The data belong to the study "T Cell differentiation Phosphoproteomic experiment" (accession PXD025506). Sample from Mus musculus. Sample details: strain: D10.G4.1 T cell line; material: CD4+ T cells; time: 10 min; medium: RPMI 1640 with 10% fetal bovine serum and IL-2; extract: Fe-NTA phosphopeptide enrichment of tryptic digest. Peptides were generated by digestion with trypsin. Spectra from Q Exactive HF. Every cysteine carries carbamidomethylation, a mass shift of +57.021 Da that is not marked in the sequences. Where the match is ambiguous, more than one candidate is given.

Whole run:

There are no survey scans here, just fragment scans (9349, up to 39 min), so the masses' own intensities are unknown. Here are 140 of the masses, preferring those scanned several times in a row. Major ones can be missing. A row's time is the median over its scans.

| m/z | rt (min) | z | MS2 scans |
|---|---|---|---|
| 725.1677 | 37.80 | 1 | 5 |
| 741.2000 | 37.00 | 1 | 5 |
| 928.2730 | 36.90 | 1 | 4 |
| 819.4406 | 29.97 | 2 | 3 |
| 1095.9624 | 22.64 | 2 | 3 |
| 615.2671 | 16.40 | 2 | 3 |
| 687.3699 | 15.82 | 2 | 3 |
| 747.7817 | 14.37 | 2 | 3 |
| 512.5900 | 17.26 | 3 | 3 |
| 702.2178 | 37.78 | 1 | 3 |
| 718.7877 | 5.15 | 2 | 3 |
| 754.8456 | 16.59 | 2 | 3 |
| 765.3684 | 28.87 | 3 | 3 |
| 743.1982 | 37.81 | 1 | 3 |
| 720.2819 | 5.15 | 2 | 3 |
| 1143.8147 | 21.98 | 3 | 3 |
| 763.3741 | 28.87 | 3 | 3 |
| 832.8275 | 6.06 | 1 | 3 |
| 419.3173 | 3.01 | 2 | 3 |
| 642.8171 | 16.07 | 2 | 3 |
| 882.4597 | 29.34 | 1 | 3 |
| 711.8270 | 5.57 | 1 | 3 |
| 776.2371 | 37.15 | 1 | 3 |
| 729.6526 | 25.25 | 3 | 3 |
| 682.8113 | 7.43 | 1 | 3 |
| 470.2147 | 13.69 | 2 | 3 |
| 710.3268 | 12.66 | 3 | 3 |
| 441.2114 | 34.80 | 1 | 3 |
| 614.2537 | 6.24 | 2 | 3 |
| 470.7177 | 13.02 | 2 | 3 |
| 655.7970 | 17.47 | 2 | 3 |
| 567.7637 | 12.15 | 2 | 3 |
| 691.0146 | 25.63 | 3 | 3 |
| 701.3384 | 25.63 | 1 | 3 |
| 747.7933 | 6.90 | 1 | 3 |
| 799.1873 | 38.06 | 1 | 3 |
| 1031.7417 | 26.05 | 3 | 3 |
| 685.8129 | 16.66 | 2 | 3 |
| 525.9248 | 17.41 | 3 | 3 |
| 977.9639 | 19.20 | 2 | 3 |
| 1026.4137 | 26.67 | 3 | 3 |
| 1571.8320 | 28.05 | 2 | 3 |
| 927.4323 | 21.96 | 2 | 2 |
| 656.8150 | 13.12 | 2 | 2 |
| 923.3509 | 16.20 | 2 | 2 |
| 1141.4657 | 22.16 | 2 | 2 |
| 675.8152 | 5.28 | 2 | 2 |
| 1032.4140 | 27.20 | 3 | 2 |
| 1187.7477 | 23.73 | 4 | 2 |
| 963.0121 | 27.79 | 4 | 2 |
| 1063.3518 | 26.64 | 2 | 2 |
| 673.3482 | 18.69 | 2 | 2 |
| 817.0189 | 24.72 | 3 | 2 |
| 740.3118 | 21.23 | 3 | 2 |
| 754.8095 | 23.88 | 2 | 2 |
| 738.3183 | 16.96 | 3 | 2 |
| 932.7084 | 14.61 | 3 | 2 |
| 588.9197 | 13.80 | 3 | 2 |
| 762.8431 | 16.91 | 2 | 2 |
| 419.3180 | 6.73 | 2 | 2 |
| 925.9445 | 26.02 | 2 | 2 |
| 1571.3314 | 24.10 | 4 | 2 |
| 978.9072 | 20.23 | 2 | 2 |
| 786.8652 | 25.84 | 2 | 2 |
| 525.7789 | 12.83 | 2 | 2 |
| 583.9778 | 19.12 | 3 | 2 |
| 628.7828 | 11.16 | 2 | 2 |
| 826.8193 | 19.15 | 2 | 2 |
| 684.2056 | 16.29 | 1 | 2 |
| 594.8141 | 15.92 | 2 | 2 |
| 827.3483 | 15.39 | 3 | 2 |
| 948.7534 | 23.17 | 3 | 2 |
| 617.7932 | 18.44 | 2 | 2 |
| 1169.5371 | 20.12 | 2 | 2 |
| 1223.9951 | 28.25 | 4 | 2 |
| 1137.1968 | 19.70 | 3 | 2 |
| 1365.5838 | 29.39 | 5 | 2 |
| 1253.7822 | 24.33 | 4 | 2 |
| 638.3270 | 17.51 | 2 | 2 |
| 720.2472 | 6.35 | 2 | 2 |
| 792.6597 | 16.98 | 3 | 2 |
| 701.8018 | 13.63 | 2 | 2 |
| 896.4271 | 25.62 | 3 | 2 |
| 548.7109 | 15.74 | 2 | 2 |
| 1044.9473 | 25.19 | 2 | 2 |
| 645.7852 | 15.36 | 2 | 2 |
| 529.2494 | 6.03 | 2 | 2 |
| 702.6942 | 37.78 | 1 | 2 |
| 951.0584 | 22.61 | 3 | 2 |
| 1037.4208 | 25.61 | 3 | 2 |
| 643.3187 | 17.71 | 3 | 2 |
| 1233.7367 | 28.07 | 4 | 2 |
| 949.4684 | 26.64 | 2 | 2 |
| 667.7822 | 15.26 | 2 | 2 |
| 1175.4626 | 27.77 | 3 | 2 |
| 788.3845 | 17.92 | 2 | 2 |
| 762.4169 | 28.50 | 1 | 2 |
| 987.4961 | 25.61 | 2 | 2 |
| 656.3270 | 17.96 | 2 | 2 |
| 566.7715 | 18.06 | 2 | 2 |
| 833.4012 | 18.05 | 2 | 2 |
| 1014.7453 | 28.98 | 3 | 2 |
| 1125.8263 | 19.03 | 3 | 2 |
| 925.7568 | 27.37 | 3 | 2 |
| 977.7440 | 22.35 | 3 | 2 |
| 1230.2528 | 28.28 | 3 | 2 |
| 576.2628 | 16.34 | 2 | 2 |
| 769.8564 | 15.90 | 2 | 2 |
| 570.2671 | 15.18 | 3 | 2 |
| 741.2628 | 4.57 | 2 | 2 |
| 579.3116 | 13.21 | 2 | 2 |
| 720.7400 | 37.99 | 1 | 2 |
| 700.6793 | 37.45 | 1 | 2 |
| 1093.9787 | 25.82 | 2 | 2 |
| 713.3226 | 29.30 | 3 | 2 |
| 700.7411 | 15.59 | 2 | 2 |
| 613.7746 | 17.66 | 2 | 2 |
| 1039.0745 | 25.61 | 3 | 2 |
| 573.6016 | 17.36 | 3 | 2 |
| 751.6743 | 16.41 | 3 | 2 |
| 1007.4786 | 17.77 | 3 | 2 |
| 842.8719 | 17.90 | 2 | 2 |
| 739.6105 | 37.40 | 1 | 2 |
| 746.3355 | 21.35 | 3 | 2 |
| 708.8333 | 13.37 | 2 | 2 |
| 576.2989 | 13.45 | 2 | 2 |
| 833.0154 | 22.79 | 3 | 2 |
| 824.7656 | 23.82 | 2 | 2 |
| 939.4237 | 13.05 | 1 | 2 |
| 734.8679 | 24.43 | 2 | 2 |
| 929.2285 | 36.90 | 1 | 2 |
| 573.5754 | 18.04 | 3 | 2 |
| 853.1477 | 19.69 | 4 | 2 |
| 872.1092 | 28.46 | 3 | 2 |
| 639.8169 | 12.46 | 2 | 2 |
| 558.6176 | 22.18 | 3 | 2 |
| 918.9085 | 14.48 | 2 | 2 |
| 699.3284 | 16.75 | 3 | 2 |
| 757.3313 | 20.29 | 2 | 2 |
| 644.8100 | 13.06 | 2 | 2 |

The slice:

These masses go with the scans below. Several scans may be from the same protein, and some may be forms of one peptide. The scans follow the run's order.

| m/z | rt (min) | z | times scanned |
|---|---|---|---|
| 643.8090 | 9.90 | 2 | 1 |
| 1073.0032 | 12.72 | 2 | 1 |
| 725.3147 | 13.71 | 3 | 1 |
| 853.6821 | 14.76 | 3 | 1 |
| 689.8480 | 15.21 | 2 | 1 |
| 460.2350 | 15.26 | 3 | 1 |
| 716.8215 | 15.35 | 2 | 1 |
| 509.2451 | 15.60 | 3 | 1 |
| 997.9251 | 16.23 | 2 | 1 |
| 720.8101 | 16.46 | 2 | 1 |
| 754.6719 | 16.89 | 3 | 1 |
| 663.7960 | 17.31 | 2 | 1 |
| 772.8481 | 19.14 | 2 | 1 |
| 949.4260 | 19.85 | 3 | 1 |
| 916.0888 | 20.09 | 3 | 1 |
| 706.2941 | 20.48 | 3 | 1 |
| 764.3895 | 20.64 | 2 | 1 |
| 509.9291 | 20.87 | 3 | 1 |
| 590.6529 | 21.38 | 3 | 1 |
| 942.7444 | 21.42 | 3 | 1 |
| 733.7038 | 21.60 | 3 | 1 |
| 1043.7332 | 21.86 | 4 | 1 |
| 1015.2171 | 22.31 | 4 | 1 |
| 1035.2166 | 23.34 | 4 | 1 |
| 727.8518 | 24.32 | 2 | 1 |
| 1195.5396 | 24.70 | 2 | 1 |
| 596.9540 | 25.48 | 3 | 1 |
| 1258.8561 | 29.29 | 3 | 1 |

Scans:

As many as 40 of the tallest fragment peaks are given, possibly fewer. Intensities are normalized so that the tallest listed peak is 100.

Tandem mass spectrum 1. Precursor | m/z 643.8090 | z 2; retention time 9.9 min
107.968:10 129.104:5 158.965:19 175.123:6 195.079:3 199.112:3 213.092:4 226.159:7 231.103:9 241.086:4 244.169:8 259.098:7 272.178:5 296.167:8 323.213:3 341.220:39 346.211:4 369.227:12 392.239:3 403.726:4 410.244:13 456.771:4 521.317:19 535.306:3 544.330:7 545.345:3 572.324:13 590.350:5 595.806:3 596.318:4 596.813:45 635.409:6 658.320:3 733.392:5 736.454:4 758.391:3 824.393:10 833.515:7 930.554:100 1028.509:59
Suggested sequence: EEPPTPKS(ph)PPK - 0.85; alternatively EEPPT(ph)PKSPPK - 0.05
Same sequence; the site is what is uncertain.
Peak labels (best match): y2 244.17 | y3 341.22 | y9 1028.51 | y1-H2O 129.10 | y4-H3PO4 410.24 | y9-H3PO4 930.55 | b2-H2O 241.09

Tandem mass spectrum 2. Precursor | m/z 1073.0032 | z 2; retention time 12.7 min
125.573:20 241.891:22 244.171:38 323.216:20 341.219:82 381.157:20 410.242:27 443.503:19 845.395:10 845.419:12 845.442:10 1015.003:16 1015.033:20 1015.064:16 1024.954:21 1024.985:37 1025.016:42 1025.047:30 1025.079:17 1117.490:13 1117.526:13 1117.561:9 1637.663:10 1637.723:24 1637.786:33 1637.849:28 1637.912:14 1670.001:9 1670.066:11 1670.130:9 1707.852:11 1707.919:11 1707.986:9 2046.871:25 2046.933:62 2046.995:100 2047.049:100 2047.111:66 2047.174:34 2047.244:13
Suggested sequence: EAAADTSGREEPPTPKS(ph)PPK - 0.60
Peak labels: y3 341.22 | b11 1117.49 | b16 1637.79 | y4-H3PO4 410.24

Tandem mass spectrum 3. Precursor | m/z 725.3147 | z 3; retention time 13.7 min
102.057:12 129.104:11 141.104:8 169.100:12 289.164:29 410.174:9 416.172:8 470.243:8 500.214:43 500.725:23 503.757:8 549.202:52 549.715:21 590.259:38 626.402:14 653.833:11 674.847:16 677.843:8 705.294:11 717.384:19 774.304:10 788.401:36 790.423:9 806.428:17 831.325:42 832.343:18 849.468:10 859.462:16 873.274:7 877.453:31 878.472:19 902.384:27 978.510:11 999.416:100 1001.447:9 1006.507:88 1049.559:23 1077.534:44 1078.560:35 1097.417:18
Suggested sequence: ESPRPPAAAEAPAGS(ph)DGEDGGR - 0.90
Peak labels: y3 289.16 | y6 590.26 | y7 705.29 | y11 1097.42 | y11(2+) 549.20 | b4 470.24 | b8 806.43 | b9 877.45 | b10 1006.51 | b10(2+) 503.76 | b11 1077.53 | y8-H3PO4 774.30 | y9-H3PO4 831.33 | y9-H3PO4(2+) 416.17 | y10-H3PO4 902.38 | y11-H3PO4 999.42 | y11-H3PO4(2+) 500.21 | b7-H2O 717.38 | b8-H2O 788.40 | b9-H2O 859.46 | a1 102.06 | a9 849.47 | a10 978.51 | int. PA-CO 141.10 | int. PA 169.10

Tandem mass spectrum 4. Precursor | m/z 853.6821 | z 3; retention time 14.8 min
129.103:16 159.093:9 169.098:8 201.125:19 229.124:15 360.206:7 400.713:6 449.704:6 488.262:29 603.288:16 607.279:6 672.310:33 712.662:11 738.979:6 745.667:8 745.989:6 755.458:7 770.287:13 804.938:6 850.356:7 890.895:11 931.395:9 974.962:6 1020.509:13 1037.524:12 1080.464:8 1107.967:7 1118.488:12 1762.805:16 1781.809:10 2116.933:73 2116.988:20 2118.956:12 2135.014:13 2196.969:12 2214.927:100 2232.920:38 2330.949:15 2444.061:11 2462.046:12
Suggested sequence: VEPAWHDQDETSS(ph)VKS(ph)DGAGGAR - 0.25; alternatively VEPAWHDQDETS(ph)SVKS(ph)DGAGGAR - 0.25; alternatively VEPAWHDQDET(ph)SSVKS(ph)DGAGGAR - 0.10
Same sequence; the site is what is uncertain.
Peak labels (best match): y4 360.21 | y6 488.26 | y7 603.29 | y8 770.29 | y9(2+) 449.70 | y21 2330.95 | b2 229.12 | y8-H3PO4 672.31 | y9-H3PO4(2+) 400.71 | y21-H3PO4 2232.92 | a2 201.13 | immonium W 159.09

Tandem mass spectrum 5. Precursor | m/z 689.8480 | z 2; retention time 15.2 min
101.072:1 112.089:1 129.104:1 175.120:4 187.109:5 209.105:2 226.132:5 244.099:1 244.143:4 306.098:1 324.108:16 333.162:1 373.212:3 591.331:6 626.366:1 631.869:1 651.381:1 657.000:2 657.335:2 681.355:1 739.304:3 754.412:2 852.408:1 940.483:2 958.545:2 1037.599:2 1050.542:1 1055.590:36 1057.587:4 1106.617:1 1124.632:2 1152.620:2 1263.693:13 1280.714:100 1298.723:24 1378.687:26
Suggested sequence: RS(ph)PPTSGLQSLR - 0.90
Peak labels: y1 175.12 | y9 958.55 | y10 1055.59 | b2 324.11 | b2-H3PO4 226.13 | b2-H2O 306.10 | b11-H3PO4 1106.62 | prec 1378.69 | immonium Q 101.07

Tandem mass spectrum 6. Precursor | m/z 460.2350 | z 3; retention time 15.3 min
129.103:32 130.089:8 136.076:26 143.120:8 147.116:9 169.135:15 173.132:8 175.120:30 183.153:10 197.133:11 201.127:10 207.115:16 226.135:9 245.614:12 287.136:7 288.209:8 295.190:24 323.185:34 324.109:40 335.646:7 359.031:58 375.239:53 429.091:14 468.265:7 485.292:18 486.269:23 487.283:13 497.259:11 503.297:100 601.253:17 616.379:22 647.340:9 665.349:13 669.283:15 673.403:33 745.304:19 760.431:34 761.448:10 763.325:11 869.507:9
Suggested sequence: RS(ph)PPTSGLQSLR - 0.99
Peak labels: y1 175.12 | y2 288.21 | y3 375.24 | y4 503.30 | y5 616.38 | y6 673.40 | y7 760.43 | b2 324.11 | b7 763.33 | y4-H2O 485.29 | y4-NH3 486.27 | b2-H3PO4 226.14 | b3-H3PO4 323.19 | b5-H2O 601.25 | b7-H3PO4 665.35 | b7-H2O 745.30 | b10-H3PO4(2+) 497.26

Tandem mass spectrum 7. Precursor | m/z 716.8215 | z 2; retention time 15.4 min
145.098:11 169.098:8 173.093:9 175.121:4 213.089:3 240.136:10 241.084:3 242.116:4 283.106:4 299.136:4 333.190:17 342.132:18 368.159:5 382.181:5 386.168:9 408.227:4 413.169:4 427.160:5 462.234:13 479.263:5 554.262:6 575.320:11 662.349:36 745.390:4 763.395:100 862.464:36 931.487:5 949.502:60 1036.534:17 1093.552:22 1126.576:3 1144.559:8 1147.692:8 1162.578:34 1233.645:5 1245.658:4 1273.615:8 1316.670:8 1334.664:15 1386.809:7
Suggested sequence: TAS(ph)GSSVTSLEGTR - 0.98
Peak labels: y1 175.12 | y3 333.19 | y4 462.23 | y5 575.32 | y6 662.35 | y7 763.40 | y8 862.46 | y9 949.50 | y10 1036.53 | y11 1093.55 | b2 173.09 | y7-H2O 745.39 | y9-H2O 931.49 | y12-H3PO4 1162.58 | b3-H3PO4 242.12 | b4-H3PO4 299.14 | b5-H3PO4 386.17 | a2 145.10

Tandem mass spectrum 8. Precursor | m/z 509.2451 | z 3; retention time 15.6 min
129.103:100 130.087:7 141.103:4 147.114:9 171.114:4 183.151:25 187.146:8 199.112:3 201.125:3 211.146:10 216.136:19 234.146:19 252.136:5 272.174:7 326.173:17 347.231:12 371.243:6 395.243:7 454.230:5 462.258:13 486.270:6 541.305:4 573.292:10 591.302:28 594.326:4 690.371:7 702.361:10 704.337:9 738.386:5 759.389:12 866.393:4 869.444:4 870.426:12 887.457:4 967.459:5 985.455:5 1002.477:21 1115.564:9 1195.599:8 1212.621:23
Suggested sequence: SKPLDQS(ph)VEDLSK - 0.99
Peak labels: y1 147.11 | y2 234.15 | y3 347.23 | y4 462.26 | y5 591.30 | y6 690.37 | b2 216.14 | b5 541.31 | y1-H2O 129.10 | y1-NH3 130.09 | y5-H2O 573.29 | y7-H3PO4 759.39 | y8-H3PO4 887.46 | y9-H3PO4 1002.48 | y10-H3PO4 1115.56 | y11-H3PO4 1212.62 | b7-H3PO4 738.39 | int. PL-CO 183.15 | int. LS 201.13 | int. PL 211.15 | int. PLD 326.17 | int. PLDQ 454.23

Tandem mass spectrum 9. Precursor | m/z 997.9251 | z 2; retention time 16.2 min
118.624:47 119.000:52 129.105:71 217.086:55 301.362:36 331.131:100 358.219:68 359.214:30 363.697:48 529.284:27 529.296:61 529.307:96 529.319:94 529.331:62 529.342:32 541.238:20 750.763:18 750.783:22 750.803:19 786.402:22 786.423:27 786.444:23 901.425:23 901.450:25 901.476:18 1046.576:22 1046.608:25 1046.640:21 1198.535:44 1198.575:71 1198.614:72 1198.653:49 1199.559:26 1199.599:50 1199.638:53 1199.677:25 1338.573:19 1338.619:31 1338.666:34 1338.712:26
Suggested sequence: SENVEGT(ph)PAEDGAEPGSLR - 0.90
Peak labels: y5 529.31 | y8 786.40 | y9 901.45 | y12 1198.58 | b2 217.09 | b3 331.13 | y14-H3PO4 1338.62 | b5-H2O 541.24

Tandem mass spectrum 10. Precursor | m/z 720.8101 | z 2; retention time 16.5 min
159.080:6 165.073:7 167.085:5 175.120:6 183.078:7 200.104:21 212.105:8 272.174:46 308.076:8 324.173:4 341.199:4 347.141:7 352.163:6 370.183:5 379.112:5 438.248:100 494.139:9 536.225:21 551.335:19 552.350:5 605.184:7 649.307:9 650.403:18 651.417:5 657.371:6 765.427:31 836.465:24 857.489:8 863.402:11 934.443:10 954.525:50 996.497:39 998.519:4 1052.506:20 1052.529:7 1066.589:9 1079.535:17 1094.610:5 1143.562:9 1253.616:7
Suggested sequence: AQM(ox)CADVLPS(ph)PR - 0.99
Peak labels: y1 175.12 | y2 272.17 | y4 536.23 | y5 649.31 | y7 863.40 | y8 934.44 | b2 200.10 | b3 347.14 | y3-H3PO4 341.20 | y4-H3PO4 438.25 | y5-H3PO4 551.34 | y6-H3PO4 650.40 | y7-H3PO4 765.43 | y8-H3PO4 836.47 | y9-H3PO4 996.50 | b2-NH3 183.08 | int. M(ox)C 308.08 | int. M(ox)CA 379.11 | int. M(ox)CAD 494.14

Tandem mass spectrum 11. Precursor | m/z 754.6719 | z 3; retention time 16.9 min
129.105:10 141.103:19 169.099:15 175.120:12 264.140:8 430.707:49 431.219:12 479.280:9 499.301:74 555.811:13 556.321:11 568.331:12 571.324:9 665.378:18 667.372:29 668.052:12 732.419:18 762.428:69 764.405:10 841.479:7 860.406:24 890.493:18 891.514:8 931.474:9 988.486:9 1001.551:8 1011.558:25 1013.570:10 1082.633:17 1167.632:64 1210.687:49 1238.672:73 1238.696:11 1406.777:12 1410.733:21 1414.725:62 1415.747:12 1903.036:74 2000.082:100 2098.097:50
Suggested sequence: SARRPPPQAT(ph)GVS(ph)FM(ox)NNQK - 0.60
Peak labels: b5 568.33 | b6 665.38 | b7 762.43 | b8 890.49

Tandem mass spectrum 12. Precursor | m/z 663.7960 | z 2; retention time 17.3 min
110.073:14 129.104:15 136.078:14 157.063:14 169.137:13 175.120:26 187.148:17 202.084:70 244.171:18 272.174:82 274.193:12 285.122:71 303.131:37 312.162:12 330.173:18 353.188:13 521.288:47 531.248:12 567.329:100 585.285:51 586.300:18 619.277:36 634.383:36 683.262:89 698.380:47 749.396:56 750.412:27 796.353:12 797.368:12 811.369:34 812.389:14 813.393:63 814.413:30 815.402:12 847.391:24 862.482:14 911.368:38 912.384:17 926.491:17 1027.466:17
Suggested sequence: SNTIDLPM(ox)S(ph)PR - 0.98
Peak labels: y1 175.12 | y2 272.17 | y5 683.26 | y6 796.35 | y7 911.37 | b2 202.08 | b3 303.13 | b5 531.25 | y5-H3PO4 585.29 | y6-H3PO4 698.38 | y7-H3PO4 813.39 | y8-H3PO4 926.49 | b3-H2O 285.12

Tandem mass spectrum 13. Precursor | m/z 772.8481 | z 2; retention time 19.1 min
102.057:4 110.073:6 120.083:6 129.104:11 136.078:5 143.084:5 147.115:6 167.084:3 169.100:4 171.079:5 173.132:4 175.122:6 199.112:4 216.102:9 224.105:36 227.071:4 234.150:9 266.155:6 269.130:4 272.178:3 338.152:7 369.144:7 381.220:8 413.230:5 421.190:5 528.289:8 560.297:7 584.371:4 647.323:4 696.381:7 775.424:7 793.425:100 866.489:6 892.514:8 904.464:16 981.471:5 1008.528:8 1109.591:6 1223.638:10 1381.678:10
Suggested sequence: S(ph)PGNTSQPPAFFSK - 0.99
Peak labels: y1 147.12 | y2 234.15 | y3 381.22 | y4 528.29 | y6 696.38 | y9 1008.53 | y1-H2O 129.10 | y7-H2O 775.42 | y8-NH3 904.46 | b2-H3PO4 167.08 | b3-H3PO4 224.11 | b4-H3PO4 338.15 | int. PA 169.10 | int. NT 216.10 | int. PPA 266.16 | int. PGN 269.13 | int. PPAFF 560.30 | int. PPAFFS 647.32 | immonium F 120.08

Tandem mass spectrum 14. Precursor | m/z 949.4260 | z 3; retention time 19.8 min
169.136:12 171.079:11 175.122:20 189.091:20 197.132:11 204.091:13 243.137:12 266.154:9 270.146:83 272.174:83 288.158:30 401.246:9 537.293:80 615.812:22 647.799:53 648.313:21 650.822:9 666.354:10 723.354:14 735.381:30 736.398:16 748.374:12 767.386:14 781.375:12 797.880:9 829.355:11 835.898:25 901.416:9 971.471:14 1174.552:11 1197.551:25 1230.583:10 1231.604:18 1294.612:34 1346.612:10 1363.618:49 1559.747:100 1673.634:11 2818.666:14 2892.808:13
Suggested sequence: TSVLGSSEDAIEPVS(ph)PPEGM(ox)TEPGHAR - 0.90
Peak labels: y1 175.12 | y5 537.29 | y7 767.39 | y11 1197.55 | y12 1294.61 | y12(2+) 647.80 | y15(2+) 829.36 | b2 189.09 | b3 288.16 | b4 401.25 | y6-H2O 648.31 | y13-H3PO4 1363.62 | y15-H3PO4 1559.75 | y23-H3PO4(2+) 1174.55 | b2-H2O 171.08 | b3-H2O 270.15 | int. PV-CO 169.14 | int. PV 197.13 | int. IE 243.14

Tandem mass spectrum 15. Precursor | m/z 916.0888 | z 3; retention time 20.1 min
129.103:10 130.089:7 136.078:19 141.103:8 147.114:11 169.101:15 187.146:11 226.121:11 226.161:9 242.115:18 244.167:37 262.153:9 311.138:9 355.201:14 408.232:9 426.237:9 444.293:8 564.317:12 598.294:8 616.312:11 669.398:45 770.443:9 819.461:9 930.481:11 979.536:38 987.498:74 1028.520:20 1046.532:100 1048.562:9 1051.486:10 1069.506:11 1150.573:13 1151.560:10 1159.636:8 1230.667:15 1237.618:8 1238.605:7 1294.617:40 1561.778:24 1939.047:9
Suggested sequence: TASISSS(ph)PSEGTPAVGSYGCTPQSLPK - 0.45; alternatively TASISSSPSEGT(ph)PAVGSYGCTPQSLPK - 0.10; alternatively TASISSSPS(ph)EGTPAVGSYGCTPQSLPK - 0.10; alternatively TAS(ph)ISSSPSEGTPAVGSYGCTPQSLPK - 0.10
Same sequence; the site is what is uncertain.
Peak labels (best match): y1 147.11 | y2 244.17 | y6 669.40 | y7 770.44 | y8 930.48 | y9 987.50 | y10 1150.57 | y12 1294.62 | y15 1561.78 | y1-H2O 129.10 | y1-NH3 130.09 | y25-H3PO4(2+) 1238.61 | b3-H2O 242.12 | b4-H2O 355.20 | int. PQ 226.12 | int. PQSL 426.24 | immonium Y 136.08

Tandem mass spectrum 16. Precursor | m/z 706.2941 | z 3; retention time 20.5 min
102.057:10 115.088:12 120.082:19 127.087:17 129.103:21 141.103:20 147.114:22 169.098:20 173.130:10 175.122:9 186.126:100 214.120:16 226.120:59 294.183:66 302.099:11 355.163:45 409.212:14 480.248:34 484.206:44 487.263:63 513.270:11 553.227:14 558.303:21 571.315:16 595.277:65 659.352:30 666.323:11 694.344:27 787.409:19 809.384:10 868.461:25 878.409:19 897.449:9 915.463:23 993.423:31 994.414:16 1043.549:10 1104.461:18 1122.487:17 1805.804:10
Suggested sequence: NVPQEESLEDS(ph)DVDADFK - 0.85
Peak labels: y1 147.11 | y2 294.18 | y3 409.21 | y4 480.25 | y5 595.28 | y6 694.34 | b2 214.12 | y1-H2O 129.10 | y9-H3PO4 993.42 | a2 186.13 | int. DAD 302.10 | int. PQE 355.16 | int. PQEE 484.21 | immonium E 102.06 | immonium F 120.08

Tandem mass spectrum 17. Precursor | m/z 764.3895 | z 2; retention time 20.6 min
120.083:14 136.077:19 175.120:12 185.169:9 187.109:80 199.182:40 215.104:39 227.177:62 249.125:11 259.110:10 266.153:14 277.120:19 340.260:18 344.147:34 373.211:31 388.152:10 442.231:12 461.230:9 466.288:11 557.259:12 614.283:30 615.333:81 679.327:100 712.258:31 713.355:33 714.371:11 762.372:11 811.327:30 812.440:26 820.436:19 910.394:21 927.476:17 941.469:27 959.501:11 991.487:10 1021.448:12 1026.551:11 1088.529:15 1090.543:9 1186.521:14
Suggested sequence: ILIVTQT(ph)PPYM(ox)R - 0.65; alternatively ILIVT(ph)QTPPYM(ox)R - 0.25
Same sequence; the site is what is uncertain.
Peak labels (best match): y1 175.12 | y5 679.33 | b2 227.18 | b3 340.26 | y6-H3PO4 762.37 | y9-H3PO4 1090.54 | a2 199.18 | immonium Y 136.08

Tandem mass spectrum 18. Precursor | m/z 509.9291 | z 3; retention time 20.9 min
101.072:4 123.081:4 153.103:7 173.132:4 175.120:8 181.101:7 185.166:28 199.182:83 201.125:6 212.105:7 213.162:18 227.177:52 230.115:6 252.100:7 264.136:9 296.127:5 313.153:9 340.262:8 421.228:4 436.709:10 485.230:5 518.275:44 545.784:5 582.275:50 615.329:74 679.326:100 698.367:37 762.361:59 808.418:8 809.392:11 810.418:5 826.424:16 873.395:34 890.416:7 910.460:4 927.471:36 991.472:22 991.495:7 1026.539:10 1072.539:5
Suggested sequence: ILIVTQT(ph)PPYM(ox)R - 0.95
Peak labels: y1 175.12 | y4 582.28 | y5 679.33 | b2 227.18 | b3 340.26 | y4-CH4SO 518.28 | y5-CH4SO 615.33 | y6-H3PO4 762.36 | y8-H3PO4 991.47 | b9-NH3 1026.54 | a2 199.18 | int. IV-CO 185.17 | int. VT 201.13 | int. TQ-H2O 212.11 | int. IV 213.16 | int. TQ 230.12 | immonium Q 101.07

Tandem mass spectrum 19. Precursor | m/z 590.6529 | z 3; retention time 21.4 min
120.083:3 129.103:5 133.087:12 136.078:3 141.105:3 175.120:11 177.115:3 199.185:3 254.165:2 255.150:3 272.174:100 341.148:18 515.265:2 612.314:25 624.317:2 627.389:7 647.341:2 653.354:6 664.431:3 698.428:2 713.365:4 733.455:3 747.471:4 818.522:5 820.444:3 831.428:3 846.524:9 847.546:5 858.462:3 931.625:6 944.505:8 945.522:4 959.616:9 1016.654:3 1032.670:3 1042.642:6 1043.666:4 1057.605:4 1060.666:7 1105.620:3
Suggested sequence: LLS(ph)PRPSLLTPAGDPR - 0.80; alternatively LLSPRPS(ph)LLTPAGDPR - 0.10
Same sequence; the site is what is uncertain.
Peak labels (best match): y1 175.12 | y2 272.17 | y5 515.27 | y6 612.31 | y7 713.37 | b5 647.34 | b7 831.43 | b8 944.51 | y2-H2O 254.17 | y2-NH3 255.15 | y11-H2O 1105.62 | b8-H3PO4 846.52 | b9-H3PO4 959.62 | b10-H3PO4 1060.67 | a2 199.19 | int. PAGD 341.15

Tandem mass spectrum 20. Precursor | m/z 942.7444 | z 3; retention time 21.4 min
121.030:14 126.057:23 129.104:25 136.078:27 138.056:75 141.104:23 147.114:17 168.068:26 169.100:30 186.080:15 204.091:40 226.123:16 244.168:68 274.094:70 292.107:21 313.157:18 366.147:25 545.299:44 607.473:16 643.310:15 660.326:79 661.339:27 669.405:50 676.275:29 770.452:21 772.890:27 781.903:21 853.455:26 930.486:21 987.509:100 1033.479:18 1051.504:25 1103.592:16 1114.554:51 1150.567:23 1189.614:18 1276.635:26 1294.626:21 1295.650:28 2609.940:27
Suggested sequence: TASIS(ph)SS(ph)PSEGTPAVGSYGCTPQSLPK - 0.10; alternatively TASISSS(ph)PSEGT(ph)PAVGSYGCTPQSLPK - 0.10; alternatively TASIS(ph)SSPSEGT(ph)PAVGSYGCTPQSLPK - 0.10; alternatively TAS(ph)ISSS(ph)PSEGTPAVGSYGCTPQSLPK - 0.10
Same sequence; the site is what is uncertain.
Peak labels (best match): y1 147.11 | y2 244.17 | y6 669.41 | y7 770.45 | y8 930.49 | y9 987.51 | y10 1150.57 | y12 1294.63 | y1-H2O 129.10 | y12-H2O 1276.64 | y15-NH3(2+) 772.89 | y21-H3PO4(2+) 1051.50 | int. PQS 313.16 | immonium Y 136.08

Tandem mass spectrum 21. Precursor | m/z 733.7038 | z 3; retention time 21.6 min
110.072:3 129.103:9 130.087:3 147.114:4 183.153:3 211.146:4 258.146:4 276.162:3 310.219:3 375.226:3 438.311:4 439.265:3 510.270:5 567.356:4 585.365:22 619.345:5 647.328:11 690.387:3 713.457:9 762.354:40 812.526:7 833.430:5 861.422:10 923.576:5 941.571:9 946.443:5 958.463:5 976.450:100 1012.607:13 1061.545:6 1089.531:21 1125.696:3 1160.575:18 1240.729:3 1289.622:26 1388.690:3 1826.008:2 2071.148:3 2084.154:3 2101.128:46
Suggested sequence: (ac)-S(ph)RELHDVDLAEVKPLVEK - 0.90
Peak labels: y1 147.11 | y3 375.23 | y5 585.37 | y6 713.46 | y7 812.53 | y8 941.57 | y9 1012.61 | y10 1125.70 | y11 1240.73 | y1-H2O 129.10 | y1-NH3 130.09 | y2-H2O 258.15 | y5-H2O 567.36 | b4-H3PO4 510.27 | b5-H3PO4 647.33 | b6-H3PO4 762.35 | b7-H3PO4 861.42 | b8-H3PO4 976.45 | b9-H3PO4 1089.53 | b10-H3PO4 1160.58 | b11-H3PO4 1289.62 | b12-H3PO4 1388.69 | b16-H3PO4 1826.01 | int. PL 211.15 | int. VKPL 438.31 | immonium H 110.07

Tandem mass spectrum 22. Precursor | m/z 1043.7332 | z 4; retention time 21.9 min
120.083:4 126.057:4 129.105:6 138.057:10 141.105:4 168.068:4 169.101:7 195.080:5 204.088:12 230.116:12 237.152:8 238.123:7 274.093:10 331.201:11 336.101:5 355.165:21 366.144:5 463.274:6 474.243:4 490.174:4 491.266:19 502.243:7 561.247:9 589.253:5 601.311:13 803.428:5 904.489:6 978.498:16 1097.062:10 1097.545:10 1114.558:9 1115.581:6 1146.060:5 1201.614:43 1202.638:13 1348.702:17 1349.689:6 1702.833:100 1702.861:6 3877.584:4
Suggested sequence: TQGSSM(ox)SVDLESDVKDSVPAS(ph)PGVPAADFPAETEQSKPSK - 0.55
Peak labels: y3 331.20 | y7 803.43 | y8 904.49 | y11 1201.61 | y11(2+) 601.31 | y16 1702.83 | y19(2+) 978.50 | b2 230.12 | y1-H2O 129.11 | y22-H3PO4(2+) 1097.06 | int. PAS(ph) 336.10 | int. PAAD 355.17 | int. PAS(ph)PG 490.17 | immonium F 120.08

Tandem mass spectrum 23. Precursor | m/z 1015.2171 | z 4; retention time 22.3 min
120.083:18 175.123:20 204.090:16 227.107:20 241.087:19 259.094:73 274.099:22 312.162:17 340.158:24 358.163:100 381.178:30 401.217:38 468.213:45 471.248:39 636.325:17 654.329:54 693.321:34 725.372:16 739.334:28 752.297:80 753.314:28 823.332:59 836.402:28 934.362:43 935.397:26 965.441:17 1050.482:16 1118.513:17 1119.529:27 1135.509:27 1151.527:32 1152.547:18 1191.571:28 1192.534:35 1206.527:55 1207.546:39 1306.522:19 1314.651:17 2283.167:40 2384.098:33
Suggested sequence: EEVIPGSPEPCPGQQAPGPEPSQPAQELTVQAPSS(ph)PER - 0.50; alternatively EEVIPGSPEPCPGQQAPGPEPSQPAQELTVQAPS(ph)SPER - 0.10
Same sequence; the site is what is uncertain.
Peak labels (best match): y1 175.12 | y3 401.22 | y6 752.30 | y7 823.33 | y9 1050.48 | y10 1151.53 | y22(2+) 1191.57 | b2 259.09 | b3 358.16 | b4 471.25 | y6-H3PO4 654.33 | y7-H3PO4 725.37 | y8-NH3 934.36 | y15-H2O(2+) 836.40 | b2-H2O 241.09 | b3-H2O 340.16 | int. PGPE 381.18 | int. PGSPE 468.21

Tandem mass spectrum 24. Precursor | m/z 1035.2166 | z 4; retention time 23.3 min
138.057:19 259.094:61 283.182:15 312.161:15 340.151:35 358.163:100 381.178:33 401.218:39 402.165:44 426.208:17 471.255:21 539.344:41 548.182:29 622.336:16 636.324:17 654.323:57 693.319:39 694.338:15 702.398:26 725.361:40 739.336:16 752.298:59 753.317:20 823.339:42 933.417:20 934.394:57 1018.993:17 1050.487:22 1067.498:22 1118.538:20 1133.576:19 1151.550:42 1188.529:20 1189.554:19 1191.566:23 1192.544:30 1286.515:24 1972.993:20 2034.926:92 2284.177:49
Suggested sequence: EEVIPGS(ph)PEPCPGQQAPGPEPSQPAQELTVQAPSS(ph)PER - 0.30; alternatively EEVIPGSPEPCPGQQAPGPEPSQPAQELT(ph)VQAPSS(ph)PER - 0.10; alternatively EEVIPGSPEPCPGQQAPGPEPS(ph)QPAQELTVQAPSS(ph)PER - 0.05; alternatively EEVIPGS(ph)PEPCPGQQAPGPEPSQPAQELTVQAPS(ph)SPER - 0.05
Same sequence; the site is what is uncertain.
Peak labels (best match): y3 401.22 | y6 752.30 | y7 823.34 | y22(2+) 1191.57 | b2 259.09 | b3 358.16 | y6-H3PO4 654.32 | y7-H3PO4 725.36 | b3-H2O 340.15 | int. PGPE 381.18 | int. PGS(ph)PE 548.18

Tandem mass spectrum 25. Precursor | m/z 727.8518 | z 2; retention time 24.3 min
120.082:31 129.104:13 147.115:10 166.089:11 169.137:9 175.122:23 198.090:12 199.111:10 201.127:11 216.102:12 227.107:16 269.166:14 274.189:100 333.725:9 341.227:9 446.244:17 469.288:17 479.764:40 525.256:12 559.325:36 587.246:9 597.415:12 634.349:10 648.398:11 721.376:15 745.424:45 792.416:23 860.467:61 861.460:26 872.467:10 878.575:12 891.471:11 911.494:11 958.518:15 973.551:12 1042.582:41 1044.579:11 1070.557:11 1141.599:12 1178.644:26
Suggested sequence: AGSVS(ph)LDSVLGDVR - 0.75; alternatively AGS(ph)VSLDSVLGDVR - 0.15
Same sequence; the site is what is uncertain.
Peak labels (best match): y1 175.12 | y2 274.19 | y4 446.24 | y5 559.33 | y7 745.42 | y8 860.47 | y9 973.55 | b3 216.10 | y10-H3PO4 1042.58 | b3-H2O 198.09 | b10-H3PO4 911.49

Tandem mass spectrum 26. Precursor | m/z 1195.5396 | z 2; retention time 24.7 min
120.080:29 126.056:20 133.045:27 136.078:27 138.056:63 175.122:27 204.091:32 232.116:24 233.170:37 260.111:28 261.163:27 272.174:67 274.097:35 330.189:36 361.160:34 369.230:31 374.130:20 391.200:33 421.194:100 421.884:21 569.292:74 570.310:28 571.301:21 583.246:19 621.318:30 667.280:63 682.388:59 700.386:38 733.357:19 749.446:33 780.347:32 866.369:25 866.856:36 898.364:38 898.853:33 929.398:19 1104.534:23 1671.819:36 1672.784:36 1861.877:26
Suggested sequence: FICVTPTTCSNTIDLPMS(ph)PR - 0.90
Peak labels: y1 175.12 | y2 272.17 | y5 667.28 | y6 780.35 | b2 261.16 | b3 421.19 | b5 621.32 | y5-H3PO4 569.29 | y6-H3PO4 682.39 | y15-H3PO4 1671.82 | a2 233.17 | int. CVT 361.16 | immonium F 120.08 | immonium C(cam) 133.05

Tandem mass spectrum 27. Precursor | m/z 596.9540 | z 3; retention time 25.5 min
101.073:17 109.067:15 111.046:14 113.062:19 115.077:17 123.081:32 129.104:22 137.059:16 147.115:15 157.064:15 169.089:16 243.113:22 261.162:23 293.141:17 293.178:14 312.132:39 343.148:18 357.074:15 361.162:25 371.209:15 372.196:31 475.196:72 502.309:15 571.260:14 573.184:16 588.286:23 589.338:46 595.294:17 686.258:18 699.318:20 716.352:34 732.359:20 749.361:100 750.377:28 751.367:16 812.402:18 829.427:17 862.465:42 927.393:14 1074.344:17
Suggested sequence: NQS(ph)YLQLLCSLQNK - 0.99
Peak labels: y1 147.12 | y2 261.16 | y4 502.31 | y5 589.34 | y6 749.36 | y7 862.47 | b2 243.11 | b4 573.18 | b5 686.26 | b7 927.39 | y1-H2O 129.10 | y3-H2O 371.21 | y3-NH3 372.20 | b3-H3PO4 312.13 | b4-H3PO4 475.20 | b5-H3PO4 588.29 | b6-H3PO4 716.35 | b7-H3PO4 829.43 | immonium Q 101.07

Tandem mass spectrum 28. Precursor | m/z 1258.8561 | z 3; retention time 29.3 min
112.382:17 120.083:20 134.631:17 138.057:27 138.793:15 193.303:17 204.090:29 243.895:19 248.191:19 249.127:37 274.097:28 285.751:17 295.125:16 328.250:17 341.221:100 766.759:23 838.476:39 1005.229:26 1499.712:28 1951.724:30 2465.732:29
Suggested sequence: FTVDLDS(ph)DEDFS(ph)GLDEKDEDEDFLPLDATPPK - 0.50
Peak labels: y3 341.22 | y8 838.48 | b2 249.13 | immonium F 120.08

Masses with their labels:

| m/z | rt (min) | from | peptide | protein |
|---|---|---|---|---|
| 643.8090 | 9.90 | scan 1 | EEPPTPKS(ph)PPK (site uncertain) | Fmnl1 |
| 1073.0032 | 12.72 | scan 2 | EAAADTSGREEPPTPKS(ph)PPK (uncertain) | Fmnl1, if the peptide is right |
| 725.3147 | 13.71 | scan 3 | ESPRPPAAAEAPAGS(ph)DGEDGGR | Larp1 |
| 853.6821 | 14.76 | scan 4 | VEPAWHDQDETSS(ph)VKS(ph)DGAGGAR (only a guess) | Larp1, if the peptide is right |
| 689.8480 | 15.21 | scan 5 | RS(ph)PPTSGLQSLR | Fosl2 |
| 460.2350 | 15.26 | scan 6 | RS(ph)PPTSGLQSLR | Fosl2 |
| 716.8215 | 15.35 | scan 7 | TAS(ph)GSSVTSLEGTR | Ndrg1 |
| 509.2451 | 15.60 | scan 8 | SKPLDQS(ph)VEDLSK | Fmnl1 |
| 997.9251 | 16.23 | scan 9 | SENVEGT(ph)PAEDGAEPGSLR | Top2a |
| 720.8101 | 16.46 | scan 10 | AQM(ox)CADVLPS(ph)PR | Top2a |
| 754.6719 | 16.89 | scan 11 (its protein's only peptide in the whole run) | SARRPPPQAT(ph)GVS(ph)FM(ox)NNQK (uncertain) | Bzw1, if the peptide is right (rests on one peptide) |
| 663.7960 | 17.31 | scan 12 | SNTIDLPM(ox)S(ph)PR | Stat3 |
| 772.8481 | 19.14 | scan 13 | S(ph)PGNTSQPPAFFSK | Ncor2 |
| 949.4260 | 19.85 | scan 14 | TSVLGSSEDAIEPVS(ph)PPEGM(ox)TEPGHAR | Ncor2 |
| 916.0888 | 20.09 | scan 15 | TASISSS(ph)PSEGTPAVGSYGCTPQSLPK (only a guess) | Larp1, if the peptide is right |
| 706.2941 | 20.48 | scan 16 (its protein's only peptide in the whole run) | NVPQEESLEDS(ph)DVDADFK | Kpna3 (rests on one peptide) |
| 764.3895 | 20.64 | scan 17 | ILIVTQT(ph)PPYM(ox)R (site uncertain) | Larp1 |
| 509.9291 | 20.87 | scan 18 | ILIVTQT(ph)PPYM(ox)R | Larp1 |
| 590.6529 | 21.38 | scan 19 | LLS(ph)PRPSLLTPAGDPR (site uncertain) | Ncor2 |
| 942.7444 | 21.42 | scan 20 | TASIS(ph)SS(ph)PSEGTPAVGSYGCTPQSLPK (only a guess) | Larp1, if the peptide is right |
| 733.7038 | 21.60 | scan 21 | (ac)-S(ph)RELHDVDLAEVKPLVEK | Ndrg1 |
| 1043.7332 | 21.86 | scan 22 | TQGSSM(ox)SVDLESDVKDSVPAS(ph)PGVPAADFPAETEQSKPSK (uncertain) | a variant or close relative of Top2a, if the peptide is right |
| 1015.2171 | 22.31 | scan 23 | EEVIPGSPEPCPGQQAPGPEPSQPAQELTVQAPSS(ph)PER (only a guess) | Ccdc86, if the peptide is right |
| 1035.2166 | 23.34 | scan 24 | EEVIPGS(ph)PEPCPGQQAPGPEPSQPAQELTVQAPSS(ph)PER (only a guess) | Ccdc86, if the peptide is right |
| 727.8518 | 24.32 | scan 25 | AGSVS(ph)LDSVLGDVR (site uncertain) | Fmnl1 |
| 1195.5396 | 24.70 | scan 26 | FICVTPTTCSNTIDLPMS(ph)PR | Stat3 |
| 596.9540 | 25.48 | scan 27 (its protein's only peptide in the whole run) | NQS(ph)YLQLLCSLQNK | Zwint (rests on one peptide) |
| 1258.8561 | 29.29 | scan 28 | FTVDLDS(ph)DEDFS(ph)GLDEKDEDEDFLPLDATPPK (uncertain) | Top2a, if the peptide is right |

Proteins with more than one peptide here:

- Scans 1, 8 and 25: 3 peptides of Formin-like protein 1 (Fmnl1, Q9JL26). These scans cover residues 178-190, 902-915 and 1014-1024 of its 1094 residues. Scan 2 may belong here too.
- Scans 3, 17 and 18: 2 peptides of La-related protein 1 (Larp1, Q6ZQ58). These scans cover residues 67-88 and 620-631 of its 1072 residues. Scans 4, 15 and 20 may belong here too.
- Scans 7 and 21: 2 peptides of Protein NDRG1 (Ndrg1, Q62433). These scans cover residues 2-19 and 328-341 of its 394 residues.
- Scans 9 and 10: 2 peptides of DNA topoisomerase 2-alpha (Top2a, Q01320). These scans cover residues 1202-1213 and 1239-1257 of its 1528 residues. Scans 22 and 28 may belong here too.
- Scans 12 and 26: 2 peptides of Signal transducer and activator of transcription 3 (Stat3, P42227). These scans cover residues 710-729 of its 770 residues.
- Scans 13, 14 and 19: 3 peptides of Nuclear receptor corepressor 2 (Ncor2, Q9WU42). These scans cover residues 936-951, 2167-2193 and 2215-2228 of its 2472 residues.